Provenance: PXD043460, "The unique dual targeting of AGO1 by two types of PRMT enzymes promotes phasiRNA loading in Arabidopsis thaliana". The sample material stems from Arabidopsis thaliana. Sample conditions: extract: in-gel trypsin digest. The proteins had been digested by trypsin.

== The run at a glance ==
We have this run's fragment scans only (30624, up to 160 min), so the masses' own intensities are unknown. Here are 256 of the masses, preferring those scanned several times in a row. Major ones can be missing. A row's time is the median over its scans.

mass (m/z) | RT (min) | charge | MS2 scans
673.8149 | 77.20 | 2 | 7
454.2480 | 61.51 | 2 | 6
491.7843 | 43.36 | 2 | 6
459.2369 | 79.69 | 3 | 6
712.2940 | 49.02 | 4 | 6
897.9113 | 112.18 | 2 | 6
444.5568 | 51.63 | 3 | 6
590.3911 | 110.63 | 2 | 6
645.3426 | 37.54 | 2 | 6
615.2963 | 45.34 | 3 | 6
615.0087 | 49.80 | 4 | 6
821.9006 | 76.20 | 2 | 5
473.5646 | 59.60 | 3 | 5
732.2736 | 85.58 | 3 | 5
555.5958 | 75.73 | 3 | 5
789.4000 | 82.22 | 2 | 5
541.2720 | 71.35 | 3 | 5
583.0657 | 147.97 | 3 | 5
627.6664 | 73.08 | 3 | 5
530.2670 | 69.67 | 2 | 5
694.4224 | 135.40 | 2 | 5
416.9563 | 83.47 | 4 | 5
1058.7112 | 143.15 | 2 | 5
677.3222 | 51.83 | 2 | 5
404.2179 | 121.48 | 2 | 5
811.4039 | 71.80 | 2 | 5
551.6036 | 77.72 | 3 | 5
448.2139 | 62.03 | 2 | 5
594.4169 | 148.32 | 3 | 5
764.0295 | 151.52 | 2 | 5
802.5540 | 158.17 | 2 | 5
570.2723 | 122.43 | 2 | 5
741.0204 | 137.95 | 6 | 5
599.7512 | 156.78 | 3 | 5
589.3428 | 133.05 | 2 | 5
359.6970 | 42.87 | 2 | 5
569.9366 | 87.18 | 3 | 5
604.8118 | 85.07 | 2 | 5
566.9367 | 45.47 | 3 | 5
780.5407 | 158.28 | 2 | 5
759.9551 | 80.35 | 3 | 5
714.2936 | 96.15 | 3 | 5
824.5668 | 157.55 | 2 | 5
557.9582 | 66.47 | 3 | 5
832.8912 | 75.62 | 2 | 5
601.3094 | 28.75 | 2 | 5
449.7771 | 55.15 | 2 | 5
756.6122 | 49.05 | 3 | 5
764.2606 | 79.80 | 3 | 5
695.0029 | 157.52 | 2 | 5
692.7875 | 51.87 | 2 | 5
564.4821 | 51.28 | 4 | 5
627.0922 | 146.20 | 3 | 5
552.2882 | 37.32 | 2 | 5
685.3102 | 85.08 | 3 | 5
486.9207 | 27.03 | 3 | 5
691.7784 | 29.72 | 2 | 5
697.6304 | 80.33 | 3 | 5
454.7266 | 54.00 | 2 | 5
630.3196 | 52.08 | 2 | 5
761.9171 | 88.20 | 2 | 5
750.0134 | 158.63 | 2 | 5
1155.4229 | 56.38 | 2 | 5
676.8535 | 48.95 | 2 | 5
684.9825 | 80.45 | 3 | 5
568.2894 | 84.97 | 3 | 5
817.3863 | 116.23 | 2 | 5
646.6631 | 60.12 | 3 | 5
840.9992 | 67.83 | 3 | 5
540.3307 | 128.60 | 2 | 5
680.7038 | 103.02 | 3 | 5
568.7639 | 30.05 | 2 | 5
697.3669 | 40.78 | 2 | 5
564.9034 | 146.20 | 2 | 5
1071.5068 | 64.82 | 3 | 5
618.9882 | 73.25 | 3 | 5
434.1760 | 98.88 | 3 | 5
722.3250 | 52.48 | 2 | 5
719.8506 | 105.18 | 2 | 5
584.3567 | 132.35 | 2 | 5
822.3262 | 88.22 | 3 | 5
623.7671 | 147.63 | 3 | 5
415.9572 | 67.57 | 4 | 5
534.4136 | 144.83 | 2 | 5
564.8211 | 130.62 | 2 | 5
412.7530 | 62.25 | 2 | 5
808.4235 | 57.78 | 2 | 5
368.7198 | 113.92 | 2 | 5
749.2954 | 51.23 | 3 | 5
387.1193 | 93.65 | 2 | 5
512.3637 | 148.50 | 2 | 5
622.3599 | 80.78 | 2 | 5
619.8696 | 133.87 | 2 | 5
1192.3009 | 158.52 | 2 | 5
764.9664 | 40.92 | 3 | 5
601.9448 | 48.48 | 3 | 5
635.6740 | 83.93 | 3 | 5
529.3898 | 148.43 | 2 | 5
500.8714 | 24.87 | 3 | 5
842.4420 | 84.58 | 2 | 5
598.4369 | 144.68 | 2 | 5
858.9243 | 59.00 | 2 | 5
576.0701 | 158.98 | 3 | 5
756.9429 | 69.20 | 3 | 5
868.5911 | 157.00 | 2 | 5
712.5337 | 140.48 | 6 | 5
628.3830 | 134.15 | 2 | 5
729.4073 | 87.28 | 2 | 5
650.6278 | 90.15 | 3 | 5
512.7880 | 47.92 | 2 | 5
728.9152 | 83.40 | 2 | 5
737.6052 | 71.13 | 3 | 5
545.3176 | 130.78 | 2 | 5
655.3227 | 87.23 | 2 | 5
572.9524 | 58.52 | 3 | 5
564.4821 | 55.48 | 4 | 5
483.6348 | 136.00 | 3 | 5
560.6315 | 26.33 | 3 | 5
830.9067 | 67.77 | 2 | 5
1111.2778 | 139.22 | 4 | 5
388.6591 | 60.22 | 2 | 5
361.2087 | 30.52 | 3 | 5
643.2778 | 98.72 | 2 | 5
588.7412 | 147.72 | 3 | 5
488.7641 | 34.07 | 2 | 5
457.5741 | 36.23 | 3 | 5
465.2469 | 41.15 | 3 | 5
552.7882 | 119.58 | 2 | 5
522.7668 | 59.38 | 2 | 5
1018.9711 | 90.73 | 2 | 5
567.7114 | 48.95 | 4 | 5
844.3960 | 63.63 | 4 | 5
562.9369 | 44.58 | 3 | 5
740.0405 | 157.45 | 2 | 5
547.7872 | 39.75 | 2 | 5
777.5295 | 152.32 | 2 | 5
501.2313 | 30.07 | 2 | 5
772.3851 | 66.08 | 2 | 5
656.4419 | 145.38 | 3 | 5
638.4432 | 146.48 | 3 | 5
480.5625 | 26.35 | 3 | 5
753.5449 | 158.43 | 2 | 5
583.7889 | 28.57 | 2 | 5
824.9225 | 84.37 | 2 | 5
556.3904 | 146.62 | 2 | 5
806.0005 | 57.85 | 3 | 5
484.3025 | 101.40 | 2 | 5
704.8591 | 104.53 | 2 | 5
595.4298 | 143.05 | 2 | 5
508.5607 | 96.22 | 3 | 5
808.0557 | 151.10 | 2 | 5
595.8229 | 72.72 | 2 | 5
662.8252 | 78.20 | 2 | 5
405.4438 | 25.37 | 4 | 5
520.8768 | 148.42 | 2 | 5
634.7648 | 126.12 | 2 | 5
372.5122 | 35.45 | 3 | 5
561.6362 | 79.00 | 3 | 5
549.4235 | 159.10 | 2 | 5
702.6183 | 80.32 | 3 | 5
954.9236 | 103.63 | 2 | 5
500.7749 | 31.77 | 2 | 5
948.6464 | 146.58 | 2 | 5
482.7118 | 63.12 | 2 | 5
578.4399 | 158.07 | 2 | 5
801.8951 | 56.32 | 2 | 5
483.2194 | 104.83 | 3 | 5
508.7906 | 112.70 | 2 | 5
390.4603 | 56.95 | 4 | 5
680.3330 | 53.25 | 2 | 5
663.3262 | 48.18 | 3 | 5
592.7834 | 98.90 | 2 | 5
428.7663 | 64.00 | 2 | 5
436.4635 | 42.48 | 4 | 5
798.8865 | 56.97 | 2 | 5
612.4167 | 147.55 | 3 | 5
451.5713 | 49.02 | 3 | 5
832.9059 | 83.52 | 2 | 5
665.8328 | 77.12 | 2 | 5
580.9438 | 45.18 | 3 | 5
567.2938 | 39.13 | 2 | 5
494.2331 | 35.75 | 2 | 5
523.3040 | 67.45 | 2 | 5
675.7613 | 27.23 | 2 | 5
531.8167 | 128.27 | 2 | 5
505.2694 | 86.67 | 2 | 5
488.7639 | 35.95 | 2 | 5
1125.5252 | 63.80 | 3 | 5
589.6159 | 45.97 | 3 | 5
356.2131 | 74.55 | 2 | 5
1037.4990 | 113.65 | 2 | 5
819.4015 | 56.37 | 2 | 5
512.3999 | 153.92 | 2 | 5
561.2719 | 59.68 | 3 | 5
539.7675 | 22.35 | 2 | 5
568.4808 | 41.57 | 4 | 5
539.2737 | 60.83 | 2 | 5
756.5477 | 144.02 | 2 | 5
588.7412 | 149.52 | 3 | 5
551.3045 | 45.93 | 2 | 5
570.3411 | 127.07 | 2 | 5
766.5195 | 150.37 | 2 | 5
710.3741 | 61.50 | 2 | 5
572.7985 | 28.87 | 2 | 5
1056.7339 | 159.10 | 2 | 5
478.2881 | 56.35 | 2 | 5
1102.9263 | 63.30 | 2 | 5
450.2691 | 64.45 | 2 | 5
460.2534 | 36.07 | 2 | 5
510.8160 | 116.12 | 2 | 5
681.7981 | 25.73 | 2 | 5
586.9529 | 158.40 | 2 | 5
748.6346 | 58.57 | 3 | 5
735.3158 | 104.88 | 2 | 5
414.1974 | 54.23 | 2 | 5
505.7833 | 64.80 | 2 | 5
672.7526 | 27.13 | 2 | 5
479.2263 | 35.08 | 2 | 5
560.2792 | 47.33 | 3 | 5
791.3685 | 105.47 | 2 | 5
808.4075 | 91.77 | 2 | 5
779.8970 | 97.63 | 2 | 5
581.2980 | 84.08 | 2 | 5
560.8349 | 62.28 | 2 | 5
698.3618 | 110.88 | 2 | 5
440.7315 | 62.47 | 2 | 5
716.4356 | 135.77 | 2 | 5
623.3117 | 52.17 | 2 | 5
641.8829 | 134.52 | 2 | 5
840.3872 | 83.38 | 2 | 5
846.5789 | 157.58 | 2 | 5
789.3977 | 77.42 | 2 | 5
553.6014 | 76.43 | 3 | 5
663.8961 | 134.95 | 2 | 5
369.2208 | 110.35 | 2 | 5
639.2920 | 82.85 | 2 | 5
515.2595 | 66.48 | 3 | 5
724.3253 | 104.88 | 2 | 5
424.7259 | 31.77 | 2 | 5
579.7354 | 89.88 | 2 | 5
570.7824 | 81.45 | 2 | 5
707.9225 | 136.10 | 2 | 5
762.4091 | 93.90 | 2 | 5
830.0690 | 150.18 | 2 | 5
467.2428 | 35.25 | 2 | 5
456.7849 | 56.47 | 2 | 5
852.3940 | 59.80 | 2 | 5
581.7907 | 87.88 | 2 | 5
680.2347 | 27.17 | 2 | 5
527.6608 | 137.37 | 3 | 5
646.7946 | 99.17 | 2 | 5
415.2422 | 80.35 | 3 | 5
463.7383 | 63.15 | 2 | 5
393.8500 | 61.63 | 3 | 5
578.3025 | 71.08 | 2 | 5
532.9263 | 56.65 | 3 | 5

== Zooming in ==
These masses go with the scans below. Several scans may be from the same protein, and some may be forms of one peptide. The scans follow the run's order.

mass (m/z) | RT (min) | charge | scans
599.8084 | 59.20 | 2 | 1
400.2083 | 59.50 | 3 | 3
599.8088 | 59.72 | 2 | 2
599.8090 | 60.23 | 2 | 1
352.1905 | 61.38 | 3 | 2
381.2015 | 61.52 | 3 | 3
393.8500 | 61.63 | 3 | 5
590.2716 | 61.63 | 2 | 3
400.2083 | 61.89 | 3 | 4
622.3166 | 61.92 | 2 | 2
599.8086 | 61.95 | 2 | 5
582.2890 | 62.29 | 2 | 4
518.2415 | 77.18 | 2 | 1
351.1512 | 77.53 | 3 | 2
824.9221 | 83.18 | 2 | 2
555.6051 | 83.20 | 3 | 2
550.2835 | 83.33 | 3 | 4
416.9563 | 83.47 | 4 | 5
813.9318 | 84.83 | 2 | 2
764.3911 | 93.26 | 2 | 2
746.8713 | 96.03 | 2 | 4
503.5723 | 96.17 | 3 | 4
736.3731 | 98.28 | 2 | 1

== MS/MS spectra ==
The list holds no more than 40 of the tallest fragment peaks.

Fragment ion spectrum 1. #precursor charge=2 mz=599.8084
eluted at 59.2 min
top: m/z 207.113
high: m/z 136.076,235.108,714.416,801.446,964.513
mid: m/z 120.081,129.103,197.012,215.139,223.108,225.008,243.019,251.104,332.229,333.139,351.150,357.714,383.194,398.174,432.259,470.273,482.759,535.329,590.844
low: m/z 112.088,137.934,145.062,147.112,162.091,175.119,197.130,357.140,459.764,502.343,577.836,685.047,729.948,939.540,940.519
Marked peaks:
  120.08 immonium F
  129.10 y1-H2O
  136.08 immonium Y
  147.11 y1
  207.11 a2
  223.11 YS-CO internal
  235.11 b2
  251.10 YS internal
  332.23 y2
  357.71 y6++
  383.19 PDIG internal
  398.17 b3
  482.76 y8++
  502.34 y4
  714.42 y6
  801.45 y7
  964.51 y8
Top candidate: SFYSPDIGK[+57.0215]K
Assignment confidence: about even
Alternative assignments: SFYSPD[+57.0215]IGKK, less likely
The doubt is over which residue is modified.

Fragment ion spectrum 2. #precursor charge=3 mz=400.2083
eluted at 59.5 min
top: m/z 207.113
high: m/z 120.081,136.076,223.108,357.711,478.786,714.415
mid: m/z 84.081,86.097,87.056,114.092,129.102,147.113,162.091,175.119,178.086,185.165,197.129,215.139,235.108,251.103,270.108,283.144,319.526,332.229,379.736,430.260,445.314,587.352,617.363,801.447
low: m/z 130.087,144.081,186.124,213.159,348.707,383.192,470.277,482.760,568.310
Marked peaks:
  84.08 immonium K-NH3
  86.10 immonium L/I
  120.08 immonium F
  129.10 y1-H2O
  130.09 y1-NH3
  136.08 immonium Y
  147.11 y1
  186.12 GK internal
  207.11 a2
  223.11 YS-CO internal
  235.11 b2
  251.10 YS internal
  270.11 PD[+57.0215] internal
  332.23 y3
  348.71 y6-H2O++
  357.71 y6++
  383.19 PD[+57.0215]I internal
  445.31 y4
  482.76 y8++
  568.31 PD[+57.0215]IGK internal
  617.36 y5
  714.42 y6
  801.45 y7
Top candidate: SFYSPD[+57.0215]IGKK
Assignment confidence: more likely than not
Alternative assignments: none found

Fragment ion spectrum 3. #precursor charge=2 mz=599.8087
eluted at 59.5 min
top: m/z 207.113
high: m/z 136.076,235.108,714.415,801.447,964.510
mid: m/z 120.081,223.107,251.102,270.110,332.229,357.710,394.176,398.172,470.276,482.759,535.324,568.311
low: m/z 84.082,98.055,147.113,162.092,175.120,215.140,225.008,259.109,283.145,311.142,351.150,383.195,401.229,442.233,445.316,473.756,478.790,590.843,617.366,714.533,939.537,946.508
Marked peaks:
  84.08 immonium K-NH3
  120.08 immonium F
  136.08 immonium Y
  147.11 y1
  207.11 a2
  223.11 YS-CO internal
  235.11 b2
  251.10 YS internal
  270.11 PD[+57.0215] internal
  283.15 FY-CO internal
  311.14 FY internal
  332.23 y3
  357.71 y6++
  383.20 PD[+57.0215]I internal
  398.17 b3
  401.23 y7++
  445.32 y4
  473.76 y8-H2O++
  482.76 y8++
  568.31 PD[+57.0215]IGK internal
  617.37 y5
  714.42 y6
  801.45 y7
  946.51 y8-H2O
  964.51 y8
Top candidate: SFYSPD[+57.0215]IGKK
Assignment confidence: highly likely
Alternative assignments: none found

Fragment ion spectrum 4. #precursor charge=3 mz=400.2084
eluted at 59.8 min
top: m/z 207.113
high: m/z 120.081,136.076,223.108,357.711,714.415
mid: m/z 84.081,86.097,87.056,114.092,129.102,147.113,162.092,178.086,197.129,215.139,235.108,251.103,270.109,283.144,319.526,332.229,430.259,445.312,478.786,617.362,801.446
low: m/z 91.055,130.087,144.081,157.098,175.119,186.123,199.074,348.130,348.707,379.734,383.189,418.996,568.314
The same neutral mass as scan 3, at another charge and at about the same time. Recurring here: that scan's b2, y1, y3, y4, y5, y6, y6++ and y7.
Marked peaks:
  84.08 immonium K-NH3
  86.10 immonium L/I
  120.08 immonium F
  129.10 y1-H2O
  130.09 y1-NH3
  136.08 immonium Y
  147.11 y1
  186.12 GK internal
  207.11 a2
  223.11 YS-CO internal
  235.11 b2
  251.10 YS internal
  270.11 PD[+57.0215] internal
  332.23 y3
  348.71 y6-H2O++
  357.71 y6++
  445.31 y4
  617.36 y5
  714.42 y6
  801.45 y7
Top candidate: SFYSPD[+57.0215]IGKK
Assignment confidence: more likely than not
Alternative assignments: none found

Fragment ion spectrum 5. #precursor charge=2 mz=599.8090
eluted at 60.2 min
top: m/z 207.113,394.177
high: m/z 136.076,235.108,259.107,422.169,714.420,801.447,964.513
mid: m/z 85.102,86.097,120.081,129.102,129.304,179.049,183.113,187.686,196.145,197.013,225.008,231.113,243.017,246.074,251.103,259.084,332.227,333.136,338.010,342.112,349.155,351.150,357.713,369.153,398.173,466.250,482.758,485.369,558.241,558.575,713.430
Marked peaks:
  86.10 immonium L/I
  120.08 immonium F
  129.10 y1-H2O
  136.08 immonium Y
  207.11 a2
  235.11 b2
  251.10 YS internal
  332.23 y3
  357.71 y6++
  398.17 b3
  482.76 y8++
  714.42 y6
  801.45 y7
  964.51 y8
Top candidate: SFYSPD[+57.0215]IGKK
Assignment confidence: less likely
Alternative assignments: SFYSPDIGK[+57.0215]K, less likely
The doubt is over which residue is modified.

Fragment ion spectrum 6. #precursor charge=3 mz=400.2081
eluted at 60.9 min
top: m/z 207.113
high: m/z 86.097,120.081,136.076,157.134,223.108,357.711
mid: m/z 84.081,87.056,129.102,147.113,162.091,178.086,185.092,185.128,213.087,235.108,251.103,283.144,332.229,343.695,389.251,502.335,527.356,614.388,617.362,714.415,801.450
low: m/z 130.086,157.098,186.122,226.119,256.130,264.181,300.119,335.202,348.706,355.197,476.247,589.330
Same neutral mass as scan 3, in a different charge state. A modification may sit on another residue here, which would move the fragments between the two sites. The peaks in common include scan 3's b2, y1, y5, y6, y6++ and y7.
Marked peaks:
  84.08 immonium K-NH3
  86.10 immonium L/I
  120.08 immonium F
  129.10 y1-H2O
  130.09 y1-NH3
  136.08 immonium Y
  147.11 y1
  157.10 SP-CO internal
  185.09 SP internal
  207.11 a2
  213.09 PD internal
  223.11 YS-CO internal
  235.11 b2
  251.10 YS internal
  300.12 SPD internal
  332.23 y2
  348.71 y6-H2O++
  357.71 y6++
  389.25 y3
  502.34 y4
  617.36 y5
  714.42 y6
  801.45 y7
Top candidate: SFYSPDIGK[+57.0215]K
Assignment confidence: highly likely
Alternative assignments: none found

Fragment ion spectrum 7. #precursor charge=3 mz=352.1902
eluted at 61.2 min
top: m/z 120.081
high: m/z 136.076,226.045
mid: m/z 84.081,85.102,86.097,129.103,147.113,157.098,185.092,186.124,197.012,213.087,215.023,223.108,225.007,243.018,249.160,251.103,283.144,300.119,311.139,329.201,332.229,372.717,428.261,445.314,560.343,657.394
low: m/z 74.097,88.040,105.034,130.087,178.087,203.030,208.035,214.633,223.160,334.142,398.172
Against scan 3, the neutral mass is about 144.05 Da lighter. Shared peaks include that scan's y1, y3 and y4. Moved by the same mass, divided by the ion's charge: that scan's y7 to 657.39 (y6 here), y7++ to 329.20 (y6++ here).
Marked peaks:
  84.08 immonium K-NH3
  86.10 immonium L/I
  88.04 immonium D
  120.08 immonium F
  129.10 y1-H2O
  130.09 y1-NH3
  136.08 immonium Y
  147.11 y1
  157.10 SP-CO internal
  185.09 SP internal
  186.12 GK internal
  213.09 PD internal
  223.11 YS-CO internal
  223.16 y4++
  251.10 YS internal
  283.14 a2
  300.12 SPD internal
  311.14 b2
  329.20 y6++
  332.23 y3
  372.72 y7++
  398.17 b3
  445.31 y4
  560.34 y5
  657.39 y6
Top candidate: FYSPDIGKK
Assignment confidence: almost certain
Alternative assignments: none found

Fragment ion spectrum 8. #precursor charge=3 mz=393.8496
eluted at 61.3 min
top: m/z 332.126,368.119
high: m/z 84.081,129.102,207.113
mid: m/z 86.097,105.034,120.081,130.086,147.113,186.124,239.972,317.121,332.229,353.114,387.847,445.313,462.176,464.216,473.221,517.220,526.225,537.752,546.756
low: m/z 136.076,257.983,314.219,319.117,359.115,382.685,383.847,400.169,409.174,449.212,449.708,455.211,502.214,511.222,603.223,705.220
Compared with scan 3, the neutral mass is about 19.08 Da lighter. The peaks in common include that scan's y1, y3 and y4. Moved by the same mass, divided by the ion's charge: that scan's y8++ to 473.22.
Marked peaks:
  84.08 immonium K-NH3
  86.10 immonium L/I
  120.08 immonium F
  129.10 y1-H2O
  130.09 y1-NH3
  136.08 immonium Y
  147.11 y1
  207.11 a2
  314.22 y3-H2O
  332.23 y3
  382.69 y7-H2O++
  387.85 p-H2O+++
  445.31 y4
  464.22 y8-H2O++
  473.22 y8++
  517.22 b9++
  537.75 y9-H2O++
  546.76 y9++
Top candidate: SFYSPDIGKK plus a calcium ion in place of two protons (+37.947 Da), site not determined
Assignment confidence: highly likely
Alternative assignments: none found

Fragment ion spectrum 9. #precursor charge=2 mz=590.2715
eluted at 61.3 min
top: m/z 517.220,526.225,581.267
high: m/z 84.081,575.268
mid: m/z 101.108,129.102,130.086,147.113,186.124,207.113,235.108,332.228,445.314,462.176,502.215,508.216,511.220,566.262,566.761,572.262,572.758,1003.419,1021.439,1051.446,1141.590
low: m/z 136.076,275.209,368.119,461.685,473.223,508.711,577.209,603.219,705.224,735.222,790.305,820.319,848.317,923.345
Same neutral mass as scan 8, in a different charge state and at about the same time. The peaks in common include that scan's b9++, y1, y3, y4 and y8++.
Marked peaks:
  84.08 immonium K-NH3
  101.11 immonium K
  129.10 y1-H2O
  130.09 y1-NH3
  136.08 immonium Y
  147.11 y1
  186.12 GK internal
  207.11 a2
  235.11 b2
  275.21 y2
  332.23 y3
  445.31 y4
  473.22 y8++
  508.22 b9-H2O++
  508.71 b9-NH3++
  517.22 b9++
  581.27 p-H2O++
  735.22 b6
  820.32 a7
  848.32 b7
Top candidate: SFYSPDIGKK and a calcium ion in place of two protons (+37.947 Da), position not fixed by the fragments
Assignment confidence: highly likely
Alternative assignments: none found

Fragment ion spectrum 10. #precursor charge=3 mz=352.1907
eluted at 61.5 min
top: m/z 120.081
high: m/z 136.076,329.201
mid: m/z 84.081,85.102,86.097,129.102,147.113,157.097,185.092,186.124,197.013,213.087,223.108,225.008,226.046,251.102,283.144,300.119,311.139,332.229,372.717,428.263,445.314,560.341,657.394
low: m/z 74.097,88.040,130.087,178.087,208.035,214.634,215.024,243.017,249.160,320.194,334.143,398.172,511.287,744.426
Same precursor as scan 7 and at about the same time. The peaks in common include that scan's b3, y1, y3, y4, y5, y6, y6++ and y7++.
Marked peaks:
  84.08 immonium K-NH3
  86.10 immonium L/I
  88.04 immonium D
  120.08 immonium F
  129.10 y1-H2O
  130.09 y1-NH3
  136.08 immonium Y
  147.11 y1
  157.10 SP-CO internal
  185.09 SP internal
  186.12 GK internal
  213.09 PD internal
  223.11 YS-CO internal
  251.10 YS internal
  283.14 a2
  300.12 SPD internal
  311.14 b2
  320.19 y6-H2O++
  329.20 y6++
  332.23 y3
  372.72 y7++
  398.17 b3
  445.31 y4
  511.29 PDIGK internal
  560.34 y5
  657.39 y6
  744.43 y7
Top candidate: FYSPDIGKK
Assignment confidence: almost certain
Alternative assignments: none found

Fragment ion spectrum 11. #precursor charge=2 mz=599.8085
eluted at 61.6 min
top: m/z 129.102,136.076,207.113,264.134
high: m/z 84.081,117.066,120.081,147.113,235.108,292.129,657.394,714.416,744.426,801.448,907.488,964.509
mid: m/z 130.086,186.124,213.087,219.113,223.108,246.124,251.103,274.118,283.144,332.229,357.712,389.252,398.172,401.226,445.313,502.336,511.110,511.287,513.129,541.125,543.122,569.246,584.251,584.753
Same neutral mass as scan 6, at another charge. Recurring here: scan 6's b2, y1, y2, y3, y4, y6, y6++ and y7.
Marked peaks:
  84.08 immonium K-NH3
  120.08 immonium F
  129.10 y1-H2O
  130.09 y1-NH3
  136.08 immonium Y
  147.11 y1
  207.11 a2
  213.09 PD internal
  223.11 YS-CO internal
  235.11 b2
  251.10 YS internal
  332.23 y2
  357.71 y6++
  389.25 y3
  398.17 b3
  401.23 y7++
  502.34 y4
  714.42 y6
  801.45 y7
  964.51 y8
Top candidate: SFYSPDIGK[+57.0215]K
Assignment confidence: more likely than not
Alternative assignments: SFYSPD[+57.0215]IGKK, less likely
The doubt is over which residue is modified.

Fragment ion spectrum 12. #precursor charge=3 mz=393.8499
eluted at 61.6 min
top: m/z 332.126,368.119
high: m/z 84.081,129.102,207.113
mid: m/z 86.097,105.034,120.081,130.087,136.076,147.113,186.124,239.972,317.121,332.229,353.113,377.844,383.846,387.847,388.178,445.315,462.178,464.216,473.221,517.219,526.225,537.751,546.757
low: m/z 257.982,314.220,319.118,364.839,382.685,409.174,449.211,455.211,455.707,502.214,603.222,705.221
The same neutral mass as scan 9, in a different charge state and at about the same time. Recurring here: that scan's b9++, y1, y3, y4 and y8++.
Marked peaks:
  84.08 immonium K-NH3
  86.10 immonium L/I
  120.08 immonium F
  129.10 y1-H2O
  130.09 y1-NH3
  136.08 immonium Y
  147.11 y1
  207.11 a2
  314.22 y3-H2O
  332.23 y3
  364.84 y9+++
  382.69 y7-H2O++
  387.85 p-H2O+++
  388.18 p-NH3+++
  445.32 y4
  464.22 y8-H2O++
  473.22 y8++
  517.22 b9++
  537.75 y9-H2O++
  546.76 y9++
Top candidate: SFYSPDIGKK + a calcium ion in place of two protons (+37.947 Da) (site open)
Assignment confidence: highly likely
Alternative assignments: none found

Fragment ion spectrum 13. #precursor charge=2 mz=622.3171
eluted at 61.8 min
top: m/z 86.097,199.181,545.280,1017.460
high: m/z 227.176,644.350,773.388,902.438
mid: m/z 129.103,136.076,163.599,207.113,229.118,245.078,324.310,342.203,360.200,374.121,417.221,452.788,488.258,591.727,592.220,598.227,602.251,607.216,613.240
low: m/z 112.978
Marked peaks:
  86.10 immonium L/I
  199.18 a2
  227.18 b2
  229.12 LD internal
  245.08 DE internal
  342.20 b3
  360.20 y3
  374.12 DEE internal
  417.22 y4
  488.26 y5
  545.28 y6
  644.35 y7
  773.39 y8
  902.44 y9
  1017.46 y10
Top candidate: LLDEEVGAGGQR
Assignment confidence: almost certain
Alternative assignments: none found

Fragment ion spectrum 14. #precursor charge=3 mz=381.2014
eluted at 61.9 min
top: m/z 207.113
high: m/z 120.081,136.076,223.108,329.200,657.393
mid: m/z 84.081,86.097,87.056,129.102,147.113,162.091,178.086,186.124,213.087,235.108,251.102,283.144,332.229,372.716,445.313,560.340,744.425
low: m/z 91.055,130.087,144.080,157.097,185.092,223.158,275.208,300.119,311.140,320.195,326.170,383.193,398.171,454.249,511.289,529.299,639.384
Compared with scan 6, this peptide measures about 57.02 Da lighter. Shared peaks include that scan's b2 and y1. Shifted by that mass: scan 6's y2 to 275.21, y3 to 332.23, y4 to 445.31, y5 to 560.34, y6 to 657.39.
Marked peaks:
  84.08 immonium K-NH3
  86.10 immonium L/I
  120.08 immonium F
  129.10 y1-H2O
  130.09 y1-NH3
  136.08 immonium Y
  147.11 y1
  157.10 SP-CO internal
  185.09 SP internal
  186.12 GK internal
  207.11 a2
  213.09 PD internal
  223.11 YS-CO internal
  223.16 y4++
  235.11 b2
  251.10 YS internal
  275.21 y2
  283.14 FY-CO internal
  300.12 SPD internal
  311.14 FY internal
  320.20 y6-H2O++
  326.17 PDI internal
  329.20 y6++
  332.23 y3
  372.72 y7++
  383.19 PDIG internal
  398.17 b3
  445.31 y4
  454.25 y8++
  511.29 PDIGK internal
  560.34 y5
  639.38 y6-H2O
  657.39 y6
  744.43 y7
Top candidate: SFYSPDIGKK
Assignment confidence: almost certain
Alternative assignments: none found

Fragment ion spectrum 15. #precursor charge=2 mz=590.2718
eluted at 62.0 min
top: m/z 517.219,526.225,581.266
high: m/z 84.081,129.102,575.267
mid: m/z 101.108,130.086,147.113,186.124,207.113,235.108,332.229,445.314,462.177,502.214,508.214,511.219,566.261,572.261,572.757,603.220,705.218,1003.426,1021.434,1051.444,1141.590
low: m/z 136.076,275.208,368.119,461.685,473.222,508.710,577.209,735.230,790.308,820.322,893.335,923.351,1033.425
The same precursor as scan 9. Recurring here: scan 9's b2, b6, b9++, y1, y2, y3, y4 and y8++.
Marked peaks:
  84.08 immonium K-NH3
  101.11 immonium K
  129.10 y1-H2O
  130.09 y1-NH3
  136.08 immonium Y
  147.11 y1
  186.12 GK internal
  207.11 a2
  235.11 b2
  275.21 y2
  332.23 y3
  445.31 y4
  473.22 y8++
  508.21 b9-H2O++
  508.71 b9-NH3++
  517.22 b9++
  581.27 p-H2O++
  735.23 b6
  1033.43 b9
Top candidate: SFYSPDIGKK and a calcium ion in place of two protons (+37.947 Da), position not fixed by the fragments
Assignment confidence: highly likely
Alternative assignments: none found

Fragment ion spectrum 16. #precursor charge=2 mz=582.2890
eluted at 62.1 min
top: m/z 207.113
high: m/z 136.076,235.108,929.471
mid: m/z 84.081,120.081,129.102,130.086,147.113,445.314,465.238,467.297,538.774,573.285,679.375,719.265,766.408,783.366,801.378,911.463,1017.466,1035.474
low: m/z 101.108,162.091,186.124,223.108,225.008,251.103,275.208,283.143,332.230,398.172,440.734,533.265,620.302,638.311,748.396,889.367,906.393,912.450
Against scan 14, the neutral mass is about 21.98 Da heavier. The peaks in common include that scan's b2, b3, y1, y2, y3 and y4. Shifted by that mass, divided by the ion's charge: scan 14's y6 to 679.38, y7 to 766.41, y8++ to 465.24.
Marked peaks:
  84.08 immonium K-NH3
  101.11 immonium K
  120.08 immonium F
  129.10 y1-H2O
  130.09 y1-NH3
  136.08 immonium Y
  147.11 y1
  186.12 GK internal
  207.11 a2
  223.11 YS-CO internal
  235.11 b2
  251.10 YS internal
  275.21 y2
  332.23 y3
  398.17 b3
  445.31 y4
  465.24 y8++
  538.77 y9++
  573.29 p-H2O++
  679.38 y6
  719.27 b6
  748.40 y7-H2O
  766.41 y7
  889.37 b8
  911.46 y8-H2O
  912.45 y8-NH3
  929.47 y8
  1017.47 b9
Top candidate: SFYSPDIGKK plus a sodium ion in place of a proton (+21.982 Da), site not determined
Assignment confidence: highly likely
Alternative assignments: none found

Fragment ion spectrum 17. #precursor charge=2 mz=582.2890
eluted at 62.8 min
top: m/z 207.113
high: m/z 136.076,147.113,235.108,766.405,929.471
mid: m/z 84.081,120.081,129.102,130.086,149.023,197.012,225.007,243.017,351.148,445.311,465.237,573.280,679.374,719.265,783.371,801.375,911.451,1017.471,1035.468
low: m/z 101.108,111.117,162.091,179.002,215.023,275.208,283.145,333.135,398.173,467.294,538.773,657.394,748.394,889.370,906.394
Same precursor as scan 16. The peaks in common include scan 16's y1, y2, y4, y6, y7, y8, y8++ and y9++.
Marked peaks:
  84.08 immonium K-NH3
  101.11 immonium K
  120.08 immonium F
  129.10 y1-H2O
  130.09 y1-NH3
  136.08 immonium Y
  147.11 y1
  207.11 a2
  235.11 b2
  275.21 y2
  398.17 b3
  445.31 y4
  465.24 y8++
  538.77 y9++
  573.28 p-H2O++
  679.37 y6
  719.27 b6
  748.39 y7-H2O
  766.41 y7
  889.37 b8
  929.47 y8
  1017.47 b9
Top candidate: SFYSPDIGKK and a sodium ion in place of a proton (+21.982 Da), position not fixed by the fragments
Assignment confidence: highly likely
Alternative assignments: none found

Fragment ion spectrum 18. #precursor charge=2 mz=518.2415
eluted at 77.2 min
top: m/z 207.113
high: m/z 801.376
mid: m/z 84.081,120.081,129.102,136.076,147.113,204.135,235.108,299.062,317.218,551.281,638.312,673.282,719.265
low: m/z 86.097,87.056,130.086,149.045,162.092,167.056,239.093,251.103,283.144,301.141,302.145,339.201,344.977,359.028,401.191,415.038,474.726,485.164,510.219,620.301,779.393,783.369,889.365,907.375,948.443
Compared with scan 16, the neutral mass is about 128.10 Da lighter. The peaks in common include scan 16's b2, b6, b8 and y1. Moved by the same mass: that scan's y3 to 204.14 (y2 here), y4 to 317.22 (y3 here), y6 to 551.28 (y5 here), y7 to 638.31 (y6 here), y8 to 801.38 (y7 here).
Marked peaks:
  84.08 immonium K-NH3
  86.10 immonium L/I
  120.08 immonium F
  129.10 y1-H2O
  130.09 y1-NH3
  136.08 immonium Y
  147.11 y1
  204.14 y2
  207.11 a2
  235.11 b2
  251.10 YS internal
  317.22 y3
  401.19 y7++
  474.73 y8++
  485.16 YSPD[+21.9819] internal
  551.28 y5
  620.30 y6-H2O
  638.31 y6
  719.27 b6
  783.37 y7-H2O
  801.38 y7
  889.37 b8
  948.44 y8
Top candidate: SFYSPDIGK with a sodium ion in place of a proton (+21.982 Da); the site is not settled
Assignment confidence: highly likely
Alternative assignments: none found

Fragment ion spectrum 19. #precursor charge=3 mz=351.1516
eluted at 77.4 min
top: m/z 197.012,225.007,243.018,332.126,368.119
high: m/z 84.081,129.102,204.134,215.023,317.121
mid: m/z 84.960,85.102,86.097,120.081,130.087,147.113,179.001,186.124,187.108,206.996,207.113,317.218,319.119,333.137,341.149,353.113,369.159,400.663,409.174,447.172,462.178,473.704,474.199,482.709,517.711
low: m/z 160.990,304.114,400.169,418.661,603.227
Compared with scan 8, the neutral mass is about 128.09 Da lighter. Shared peaks include scan 8's y1. Shifted by that mass, divided by the ion's charge: scan 8's y3 to 204.13 (y2 here), y4 to 317.22 (y3 here), y8++ to 409.17 (y7++ here), y9++ to 482.71 (y8++ here).
Marked peaks:
  84.08 immonium K-NH3
  86.10 immonium L/I
  120.08 immonium F
  129.10 y1-H2O
  130.09 y1-NH3
  147.11 y1
  186.12 y2-H2O
  187.11 y2-NH3
  204.13 y2
  207.11 a2
  317.22 y3
  400.17 y7-H2O++
  400.66 y7-NH3++
  409.17 y7++
  473.70 y8-H2O++
  474.20 y8-NH3++
  482.71 y8++
Top candidate: SFYSPDIGK + a calcium ion in place of two protons (+37.947 Da) (site open)
Assignment confidence: highly likely
Alternative assignments: none found

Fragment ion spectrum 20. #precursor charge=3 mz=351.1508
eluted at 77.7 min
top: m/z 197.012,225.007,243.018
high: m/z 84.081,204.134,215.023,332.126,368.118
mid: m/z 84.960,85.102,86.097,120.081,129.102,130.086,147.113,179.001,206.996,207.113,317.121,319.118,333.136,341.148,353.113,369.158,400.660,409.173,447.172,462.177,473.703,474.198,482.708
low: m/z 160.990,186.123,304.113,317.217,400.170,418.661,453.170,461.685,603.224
The same precursor as scan 19 and at about the same time. Recurring here: scan 19's y1, y2, y3, y7++ and y8++.
Marked peaks:
  84.08 immonium K-NH3
  86.10 immonium L/I
  120.08 immonium F
  129.10 y1-H2O
  130.09 y1-NH3
  147.11 y1
  186.12 y2-H2O
  204.13 y2
  207.11 a2
  317.22 y3
  400.17 y7-H2O++
  400.66 y7-NH3++
  409.17 y7++
  453.17 y4-NH3
  473.70 y8-H2O++
  474.20 y8-NH3++
  482.71 y8++
Top candidate: SFYSPDIGK + a calcium ion in place of two protons (+37.947 Da) (site open)
Assignment confidence: highly likely
Alternative assignments: none found

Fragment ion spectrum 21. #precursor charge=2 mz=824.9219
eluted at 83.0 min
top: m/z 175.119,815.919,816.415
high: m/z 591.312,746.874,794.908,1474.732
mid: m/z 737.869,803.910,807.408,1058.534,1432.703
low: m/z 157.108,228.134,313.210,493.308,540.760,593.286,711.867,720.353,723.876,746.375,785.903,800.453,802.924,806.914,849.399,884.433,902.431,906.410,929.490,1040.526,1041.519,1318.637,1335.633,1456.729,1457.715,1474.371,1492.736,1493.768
Marked peaks:
  157.11 y1-H2O
  175.12 y1
  228.13 b2
  313.21 y2-H2O
  591.31 b5
  720.35 b6
  737.87 b14++
  800.45 y8
  815.92 p-H2O++
  816.42 p-NH3++
  849.40 b7
  929.49 y9
  1040.53 y10-H2O
  1041.52 y10-NH3
  1058.53 y10
  1318.64 b13
  1456.73 b14-H2O
  1457.72 b14-NH3
  1474.73 b14
Top candidate: INLLDEEVGAGGQRR + a sodium ion in place of a proton (+21.982 Da) (site open)
Assignment confidence: about even
Alternative assignments: none found

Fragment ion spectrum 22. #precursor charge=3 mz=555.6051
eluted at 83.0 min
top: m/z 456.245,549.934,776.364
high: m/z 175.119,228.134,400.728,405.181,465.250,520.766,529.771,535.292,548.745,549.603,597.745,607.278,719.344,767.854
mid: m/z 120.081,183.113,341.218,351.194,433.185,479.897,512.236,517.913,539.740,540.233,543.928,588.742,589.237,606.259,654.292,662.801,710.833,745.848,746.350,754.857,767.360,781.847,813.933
Marked peaks:
  175.12 y1
  228.13 b2
  341.22 b3
  351.19 y7++
  400.73 y8++
  456.25 y9-H2O++
  465.25 y9++
  479.90 y13+++
  517.91 y14+++
  520.77 y10-H2O++
  529.77 y10++
  549.60 p-H2O+++
  549.93 p-NH3+++
  597.75 y11-NH3++
  606.26 y11++
  607.28 b5
  654.29 y12-NH3++
  662.80 y12++
  710.83 y13-NH3++
  719.34 y13++
  745.85 b14++
  746.35 b14++ M+1
  767.36 y14-H2O++
  767.85 y14-NH3++
  776.36 y14++
Top candidate: INLLDEEVGAGGQRR, carrying a calcium ion in place of two protons (+37.947 Da) at an undetermined site
Assignment confidence: highly likely
Alternative assignments: none found

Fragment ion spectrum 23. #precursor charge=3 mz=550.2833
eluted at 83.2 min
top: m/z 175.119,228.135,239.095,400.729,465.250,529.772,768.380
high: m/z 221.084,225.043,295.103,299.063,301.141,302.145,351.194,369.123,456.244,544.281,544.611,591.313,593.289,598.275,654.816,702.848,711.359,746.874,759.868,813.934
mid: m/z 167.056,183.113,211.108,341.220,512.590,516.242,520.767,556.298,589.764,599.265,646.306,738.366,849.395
Against scan 22, this peptide measures about 15.97 Da lighter. Shared peaks include scan 22's b2, b3, y1, y7++, y8++, y9++ and y10++. Shifted by that mass, divided by the ion's charge: scan 22's b5 to 591.31, y11++ to 598.28, y12++ to 654.82, y13++ to 711.36, y14++ to 768.38.
Marked peaks:
  175.12 y1
  211.11 b2-NH3
  228.14 b2
  341.22 b3
  351.19 y7++
  400.73 y8++
  456.24 y9-H2O++
  465.25 y9++
  512.59 y14+++
  520.77 y10-H2O++
  529.77 y10++
  544.28 p-H2O+++
  544.61 p-NH3+++
  556.30 y5-NH3
  589.76 y11-NH3++
  591.31 b5
  598.28 y11++
  646.31 y12-NH3++
  654.82 y12++
  702.85 y13-NH3++
  711.36 y13++
  759.87 y14-NH3++
  768.38 y14++
  849.40 b7
Top candidate: INLLDEEVGAGGQRR and a sodium ion in place of a proton (+21.982 Da), position not fixed by the fragments
Assignment confidence: highly likely
Alternative assignments: none found

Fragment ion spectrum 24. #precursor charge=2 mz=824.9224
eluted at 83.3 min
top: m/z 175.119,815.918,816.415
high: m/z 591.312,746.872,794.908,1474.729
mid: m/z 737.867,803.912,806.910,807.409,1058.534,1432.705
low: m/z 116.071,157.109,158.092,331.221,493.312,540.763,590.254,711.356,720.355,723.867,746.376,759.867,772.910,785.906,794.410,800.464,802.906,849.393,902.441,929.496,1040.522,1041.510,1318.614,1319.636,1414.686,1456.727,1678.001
Marked peaks:
  157.11 y1-H2O
  158.09 y1-NH3
  175.12 y1
  331.22 y2
  591.31 b5
  711.36 y13++
  720.36 b6
  737.87 b14++
  759.87 y14-NH3++
  815.92 p-H2O++
  816.42 p-NH3++
  849.39 b7
  929.50 y9
  1040.52 y10-H2O
  1041.51 y10-NH3
  1058.53 y10
  1456.73 b14-H2O
  1474.73 b14
Top candidate: INLLDEEVGAGGQRR with a sodium ion in place of a proton (+21.982 Da); the site is not settled
Assignment confidence: about even
Alternative assignments: none found

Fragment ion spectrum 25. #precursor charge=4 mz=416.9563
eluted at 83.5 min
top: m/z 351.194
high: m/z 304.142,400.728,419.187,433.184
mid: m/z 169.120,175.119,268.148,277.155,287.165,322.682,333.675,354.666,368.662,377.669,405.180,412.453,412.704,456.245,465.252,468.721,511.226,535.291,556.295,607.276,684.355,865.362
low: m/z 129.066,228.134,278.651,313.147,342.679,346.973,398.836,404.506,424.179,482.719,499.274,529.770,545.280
Same neutral mass as scan 22, in a different charge state and at about the same time. Shared peaks include scan 22's b2, b5, y1, y7++, y8++, y9++ and y10++.
Marked peaks:
  129.07 GA internal
  175.12 y1
  228.13 b2
  278.65 y5-NH3++
  287.17 y5++
  322.68 y6++
  342.68 y7-NH3++
  351.19 y7++
  400.73 y8++
  404.51 y11+++
  412.45 p-H2O++++
  412.70 p-NH3++++
  456.25 y9-H2O++
  465.25 y9++
  499.27 y4-NH3
  529.77 y10++
  556.30 y5-NH3
  607.28 b5
  684.36 y7-NH3
  865.36 b7
Top candidate: INLLDEEVGAGGQRR + a calcium ion in place of two protons (+37.947 Da) (site open)
Assignment confidence: highly likely
Alternative assignments: none found

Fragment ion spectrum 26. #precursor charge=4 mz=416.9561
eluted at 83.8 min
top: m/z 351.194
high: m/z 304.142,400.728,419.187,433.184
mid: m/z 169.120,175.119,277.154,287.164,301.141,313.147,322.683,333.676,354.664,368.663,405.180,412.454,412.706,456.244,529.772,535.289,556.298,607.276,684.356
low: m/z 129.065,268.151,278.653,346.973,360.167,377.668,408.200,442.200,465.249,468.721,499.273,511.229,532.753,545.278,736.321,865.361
The same precursor as scan 25 and at about the same time. Recurring here: that scan's b7, y1, y5++, y6++, y7++, y8++, y9++ and y10++.
Marked peaks:
  129.07 GA internal
  175.12 y1
  278.65 y5-NH3++
  287.16 y5++
  322.68 y6++
  351.19 y7++
  400.73 y8++
  412.45 p-H2O++++
  412.71 p-H2O++++ M+1
  442.20 y12+++
  456.24 y9-H2O++
  465.25 y9++
  499.27 y4-NH3
  529.77 y10++
  556.30 y5-NH3
  607.28 b5
  684.36 y7-NH3
  736.32 b6
  865.36 b7
Top candidate: INLLDEEVGAGGQRR, carrying a calcium ion in place of two protons (+37.947 Da) at an undetermined site
Assignment confidence: highly likely
Alternative assignments: none found

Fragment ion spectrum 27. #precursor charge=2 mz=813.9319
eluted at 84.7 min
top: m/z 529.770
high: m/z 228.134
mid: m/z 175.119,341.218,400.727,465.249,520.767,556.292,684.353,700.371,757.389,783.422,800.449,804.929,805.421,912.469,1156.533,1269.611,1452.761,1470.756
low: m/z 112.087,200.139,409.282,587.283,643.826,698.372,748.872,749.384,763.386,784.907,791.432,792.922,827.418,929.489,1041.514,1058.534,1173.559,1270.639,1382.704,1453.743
Relative to scan 23, the neutral mass is about 21.98 Da lighter. Shared peaks include scan 23's b2, b3, y1, y8++, y9++ and y10++. Moved by the same mass, divided by the ion's charge: scan 23's b7 to 827.42, y11++ to 587.28, y12++ to 643.83, y13++ to 700.37, y14++ to 757.39.
Marked peaks:
  112.09 immonium R-NH3
  175.12 y1
  200.14 a2
  228.13 b2
  341.22 b3
  400.73 y8++
  465.25 y9++
  520.77 y10-H2O++
  529.77 y10++
  556.29 y5-NH3
  587.28 y11++
  643.83 y12++
  684.35 y7-NH3
  698.37 b6
  700.37 y13++
  748.87 y14-NH3++
  757.39 y14++
  783.42 y8-NH3
  800.45 y8
  804.93 p-H2O++
  805.42 p-NH3++
  827.42 b7
  912.47 y9-NH3
  929.49 y9
  1041.51 y10-NH3
  1058.53 y10
  1156.53 y11-NH3
  1173.56 y11
  1269.61 y12-NH3
  1382.70 y13-NH3
Top candidate: INLLDEEVGAGGQRR
Assignment confidence: almost certain
Alternative assignments: none found

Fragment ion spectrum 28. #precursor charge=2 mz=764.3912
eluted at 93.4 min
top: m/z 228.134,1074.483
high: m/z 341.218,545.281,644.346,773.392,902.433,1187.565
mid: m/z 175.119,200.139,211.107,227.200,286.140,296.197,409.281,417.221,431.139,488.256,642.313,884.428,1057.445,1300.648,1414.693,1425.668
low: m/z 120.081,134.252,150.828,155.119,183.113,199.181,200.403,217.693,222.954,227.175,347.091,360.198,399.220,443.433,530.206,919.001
Relative to scan 27, this peptide measures about 99.08 Da lighter. Recurring here: that scan's b2, b3 and y1. Moved by the same mass: scan 27's y11 to 1074.48 (y10 here).
Marked peaks:
  175.12 y1
  199.18 LL-CO internal
  200.14 a2
  211.11 b2-NH3
  227.18 LL internal
  228.13 b2
  286.14 LD[+57.0215] internal
  341.22 b3
  360.20 y3
  417.22 y4
  431.14 D[+57.0215]EE internal
  488.26 y5
  530.21 D[+57.0215]EEV internal
  545.28 y6
  642.31 y12-NH3++
  644.35 y7
  773.39 y8
  884.43 b7
  902.43 y9
  1057.45 y10-NH3
  1074.48 y10
  1187.57 y11
  1300.65 y12
  1414.69 y13
Top candidate: INLLD[+57.0215]EEVGAGGQR
Assignment confidence: highly likely
Alternative assignments: none found

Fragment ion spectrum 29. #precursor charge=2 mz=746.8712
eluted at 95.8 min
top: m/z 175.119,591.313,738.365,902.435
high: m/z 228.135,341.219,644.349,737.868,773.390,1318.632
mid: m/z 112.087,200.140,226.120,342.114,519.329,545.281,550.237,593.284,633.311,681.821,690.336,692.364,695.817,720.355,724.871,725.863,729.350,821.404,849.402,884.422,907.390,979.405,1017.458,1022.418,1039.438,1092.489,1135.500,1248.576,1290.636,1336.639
Compared with scan 28, this peptide measures about 35.04 Da lighter. Recurring here: that scan's b2, b3, y1, y6, y7, y8 and y9. Shifted by that mass: scan 28's b7 to 849.40, y10 to 1039.44.
Marked peaks:
  112.09 immonium R-NH3
  175.12 y1
  200.14 a2
  228.14 b2
  341.22 b3
  545.28 y6
  591.31 b5
  633.31 y12++
  644.35 y7
  681.82 y13-NH3++
  690.34 y13++
  692.36 a6
  720.36 b6
  737.87 p-H2O++
  738.37 p-NH3++
  773.39 y8
  821.40 a7
  849.40 b7
  884.42 y9-H2O
  902.44 y9
  1022.42 y10-NH3
  1039.44 y10
  1135.50 y11-NH3
  1248.58 y12-NH3
  1290.64 a13
  1318.63 b13
Top candidate: INLLDEEVGAGGQR with a sodium ion in place of a proton (+21.982 Da) (unlocalised)
Assignment confidence: highly likely
Alternative assignments: none found

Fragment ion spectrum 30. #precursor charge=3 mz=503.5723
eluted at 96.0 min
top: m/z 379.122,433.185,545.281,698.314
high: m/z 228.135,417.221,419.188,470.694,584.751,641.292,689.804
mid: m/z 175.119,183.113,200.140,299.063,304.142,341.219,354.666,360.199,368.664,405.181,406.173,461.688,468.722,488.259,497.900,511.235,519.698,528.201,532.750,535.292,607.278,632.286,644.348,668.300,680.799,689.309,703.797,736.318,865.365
Compared with scan 28, the neutral mass is about 19.07 Da lighter. The peaks in common include that scan's b2, b3, y1, y3, y4, y5, y6 and y7. Shifted by that mass: that scan's b7 to 865.37.
Marked peaks:
  175.12 y1
  200.14 a2
  228.14 b2
  341.22 b3
  360.20 y3
  417.22 y4
  488.26 y5
  497.90 p-NH3+++
  519.70 y10-NH3++
  545.28 y6
  584.75 y11++
  607.28 b5
  632.29 y12-H2O++
  641.29 y12++
  644.35 y7
  689.31 y13-H2O++
  689.80 y13-NH3++
  698.31 y13++
  736.32 b6
  865.37 b7
Top candidate: INLLDEEVGAGGQR, carrying a calcium ion in place of two protons (+37.947 Da) at an undetermined site
Assignment confidence: highly likely
Alternative assignments: none found

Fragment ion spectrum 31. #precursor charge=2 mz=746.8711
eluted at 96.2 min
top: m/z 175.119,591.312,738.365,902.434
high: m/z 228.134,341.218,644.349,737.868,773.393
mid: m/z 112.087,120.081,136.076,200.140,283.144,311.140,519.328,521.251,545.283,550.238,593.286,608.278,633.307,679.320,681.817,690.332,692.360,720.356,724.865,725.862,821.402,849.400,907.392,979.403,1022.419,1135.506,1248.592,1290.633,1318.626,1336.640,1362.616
The same precursor as scan 29 and at about the same time. The peaks in common include scan 29's b13, y1, y6, y7, y8, y9, y12++ and y13++.
Marked peaks:
  112.09 immonium R-NH3
  175.12 y1
  200.14 a2
  228.13 b2
  341.22 b3
  545.28 y6
  591.31 b5
  633.31 y12++
  644.35 y7
  681.82 y13-NH3++
  690.33 y13++
  692.36 a6
  720.36 b6
  737.87 p-H2O++
  738.37 p-NH3++
  773.39 y8
  821.40 a7
  849.40 b7
  902.43 y9
  1022.42 y10-NH3
  1135.51 y11-NH3
  1248.59 y12-NH3
  1290.63 a13
  1318.63 b13
  1362.62 y13-NH3
Top candidate: INLLDEEVGAGGQR with a sodium ion in place of a proton (+21.982 Da) (unlocalised)
Assignment confidence: highly likely
Alternative assignments: none found

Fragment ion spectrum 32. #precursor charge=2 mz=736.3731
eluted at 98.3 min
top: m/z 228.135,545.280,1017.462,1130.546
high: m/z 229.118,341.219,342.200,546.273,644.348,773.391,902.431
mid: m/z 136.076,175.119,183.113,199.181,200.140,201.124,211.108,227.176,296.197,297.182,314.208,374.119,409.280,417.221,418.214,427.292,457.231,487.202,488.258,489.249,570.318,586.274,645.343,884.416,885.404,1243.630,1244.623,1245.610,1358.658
Relative to scan 28, the neutral mass is about 56.04 Da lighter. Recurring here: scan 28's y1, y4, y5, y6, y7, y8 and y9. Shifted by that mass: that scan's y13 to 1358.66.
Marked peaks:
  175.12 y1
  199.18 LL-CO internal
  201.12 a2
  211.11 b2-H2O
  227.18 LL internal
  228.14 VGA internal
  229.12 b2
  314.21 a3
  342.20 b3
  374.12 DEE internal
  417.22 y4
  457.23 N[+0.9840]LLD internal
  487.20 LDEE internal
  488.26 y5
  545.28 y6
  570.32 b5
  644.35 y7
  773.39 y8
  884.42 y9-H2O
  885.40 y9-NH3
  902.43 y9
  1017.46 y10
  1130.55 y11
  1243.63 y12
  1244.62 y12 M+1
  1358.66 y13
Top candidate: IN[+0.9840]LLDEEVGAGGQR
Assignment confidence: highly likely
Alternative assignments: none found

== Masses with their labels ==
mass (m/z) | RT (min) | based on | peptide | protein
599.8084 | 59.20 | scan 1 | SFYSPDIGK[+57.0215]K (uncertain) | AGO1, if the peptide is right
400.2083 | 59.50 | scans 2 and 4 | SFYSPD[+57.0215]IGKK (uncertain) | AGO1, if the peptide is right
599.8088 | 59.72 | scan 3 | SFYSPD[+57.0215]IGKK | AGO1
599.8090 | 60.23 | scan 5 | SFYSPD[+57.0215]IGKK (only a guess) | AGO1, if the peptide is right
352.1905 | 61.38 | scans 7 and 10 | FYSPDIGKK | AGO1
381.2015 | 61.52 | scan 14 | SFYSPDIGKK | AGO1
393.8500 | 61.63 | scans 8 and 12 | SFYSPDIGKK plus a calcium ion in place of two protons (+37.947 Da), site not determined | AGO1
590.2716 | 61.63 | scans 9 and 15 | SFYSPDIGKK + a calcium ion in place of two protons (+37.947 Da) (site open) | AGO1
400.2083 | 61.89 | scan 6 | SFYSPDIGK[+57.0215]K | AGO1
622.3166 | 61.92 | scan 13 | LLDEEVGAGGQR | AGO1
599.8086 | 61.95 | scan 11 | SFYSPDIGK[+57.0215]K (uncertain) | AGO1, if the peptide is right
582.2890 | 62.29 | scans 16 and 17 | SFYSPDIGKK, carrying a sodium ion in place of a proton (+21.982 Da) at an undetermined site | AGO1
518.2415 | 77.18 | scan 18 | SFYSPDIGK, carrying a sodium ion in place of a proton (+21.982 Da) at an undetermined site | AGO1
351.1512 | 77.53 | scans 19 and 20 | SFYSPDIGK, carrying a calcium ion in place of two protons (+37.947 Da) at an undetermined site | AGO1
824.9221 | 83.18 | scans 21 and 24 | INLLDEEVGAGGQRR and a sodium ion in place of a proton (+21.982 Da), position not fixed by the fragments (only a guess) | AGO1, if the peptide is right
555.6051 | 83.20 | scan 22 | INLLDEEVGAGGQRR with a calcium ion in place of two protons (+37.947 Da); the site is not settled | AGO1
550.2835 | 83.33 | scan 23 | INLLDEEVGAGGQRR and a sodium ion in place of a proton (+21.982 Da), position not fixed by the fragments | AGO1
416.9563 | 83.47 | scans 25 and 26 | INLLDEEVGAGGQRR and a calcium ion in place of two protons (+37.947 Da), position not fixed by the fragments | AGO1
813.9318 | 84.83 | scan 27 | INLLDEEVGAGGQRR | AGO1
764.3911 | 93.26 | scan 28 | INLLD[+57.0215]EEVGAGGQR | AGO1
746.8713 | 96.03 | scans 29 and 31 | INLLDEEVGAGGQR and a sodium ion in place of a proton (+21.982 Da), position not fixed by the fragments | AGO1
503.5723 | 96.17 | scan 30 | INLLDEEVGAGGQR, carrying a calcium ion in place of two protons (+37.947 Da) at an undetermined site | AGO1
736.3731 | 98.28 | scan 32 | IN[+0.9840]LLDEEVGAGGQR | AGO1

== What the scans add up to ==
- Scans 3, 6, 7, 8, 9, 10, 12, 13, 14, 15, 16, 17, 18, 19, 20, 22, 23, 25, 26, 27, 28, 29, 30, 31 and 32: 6 peptides of Protein argonaute 1 (AGO1, O04379). These scans cover residues 269-283 and 339-348 of its 1048 residues. Scans 1, 2, 4, 5, 11, 21 and 24 may belong here too.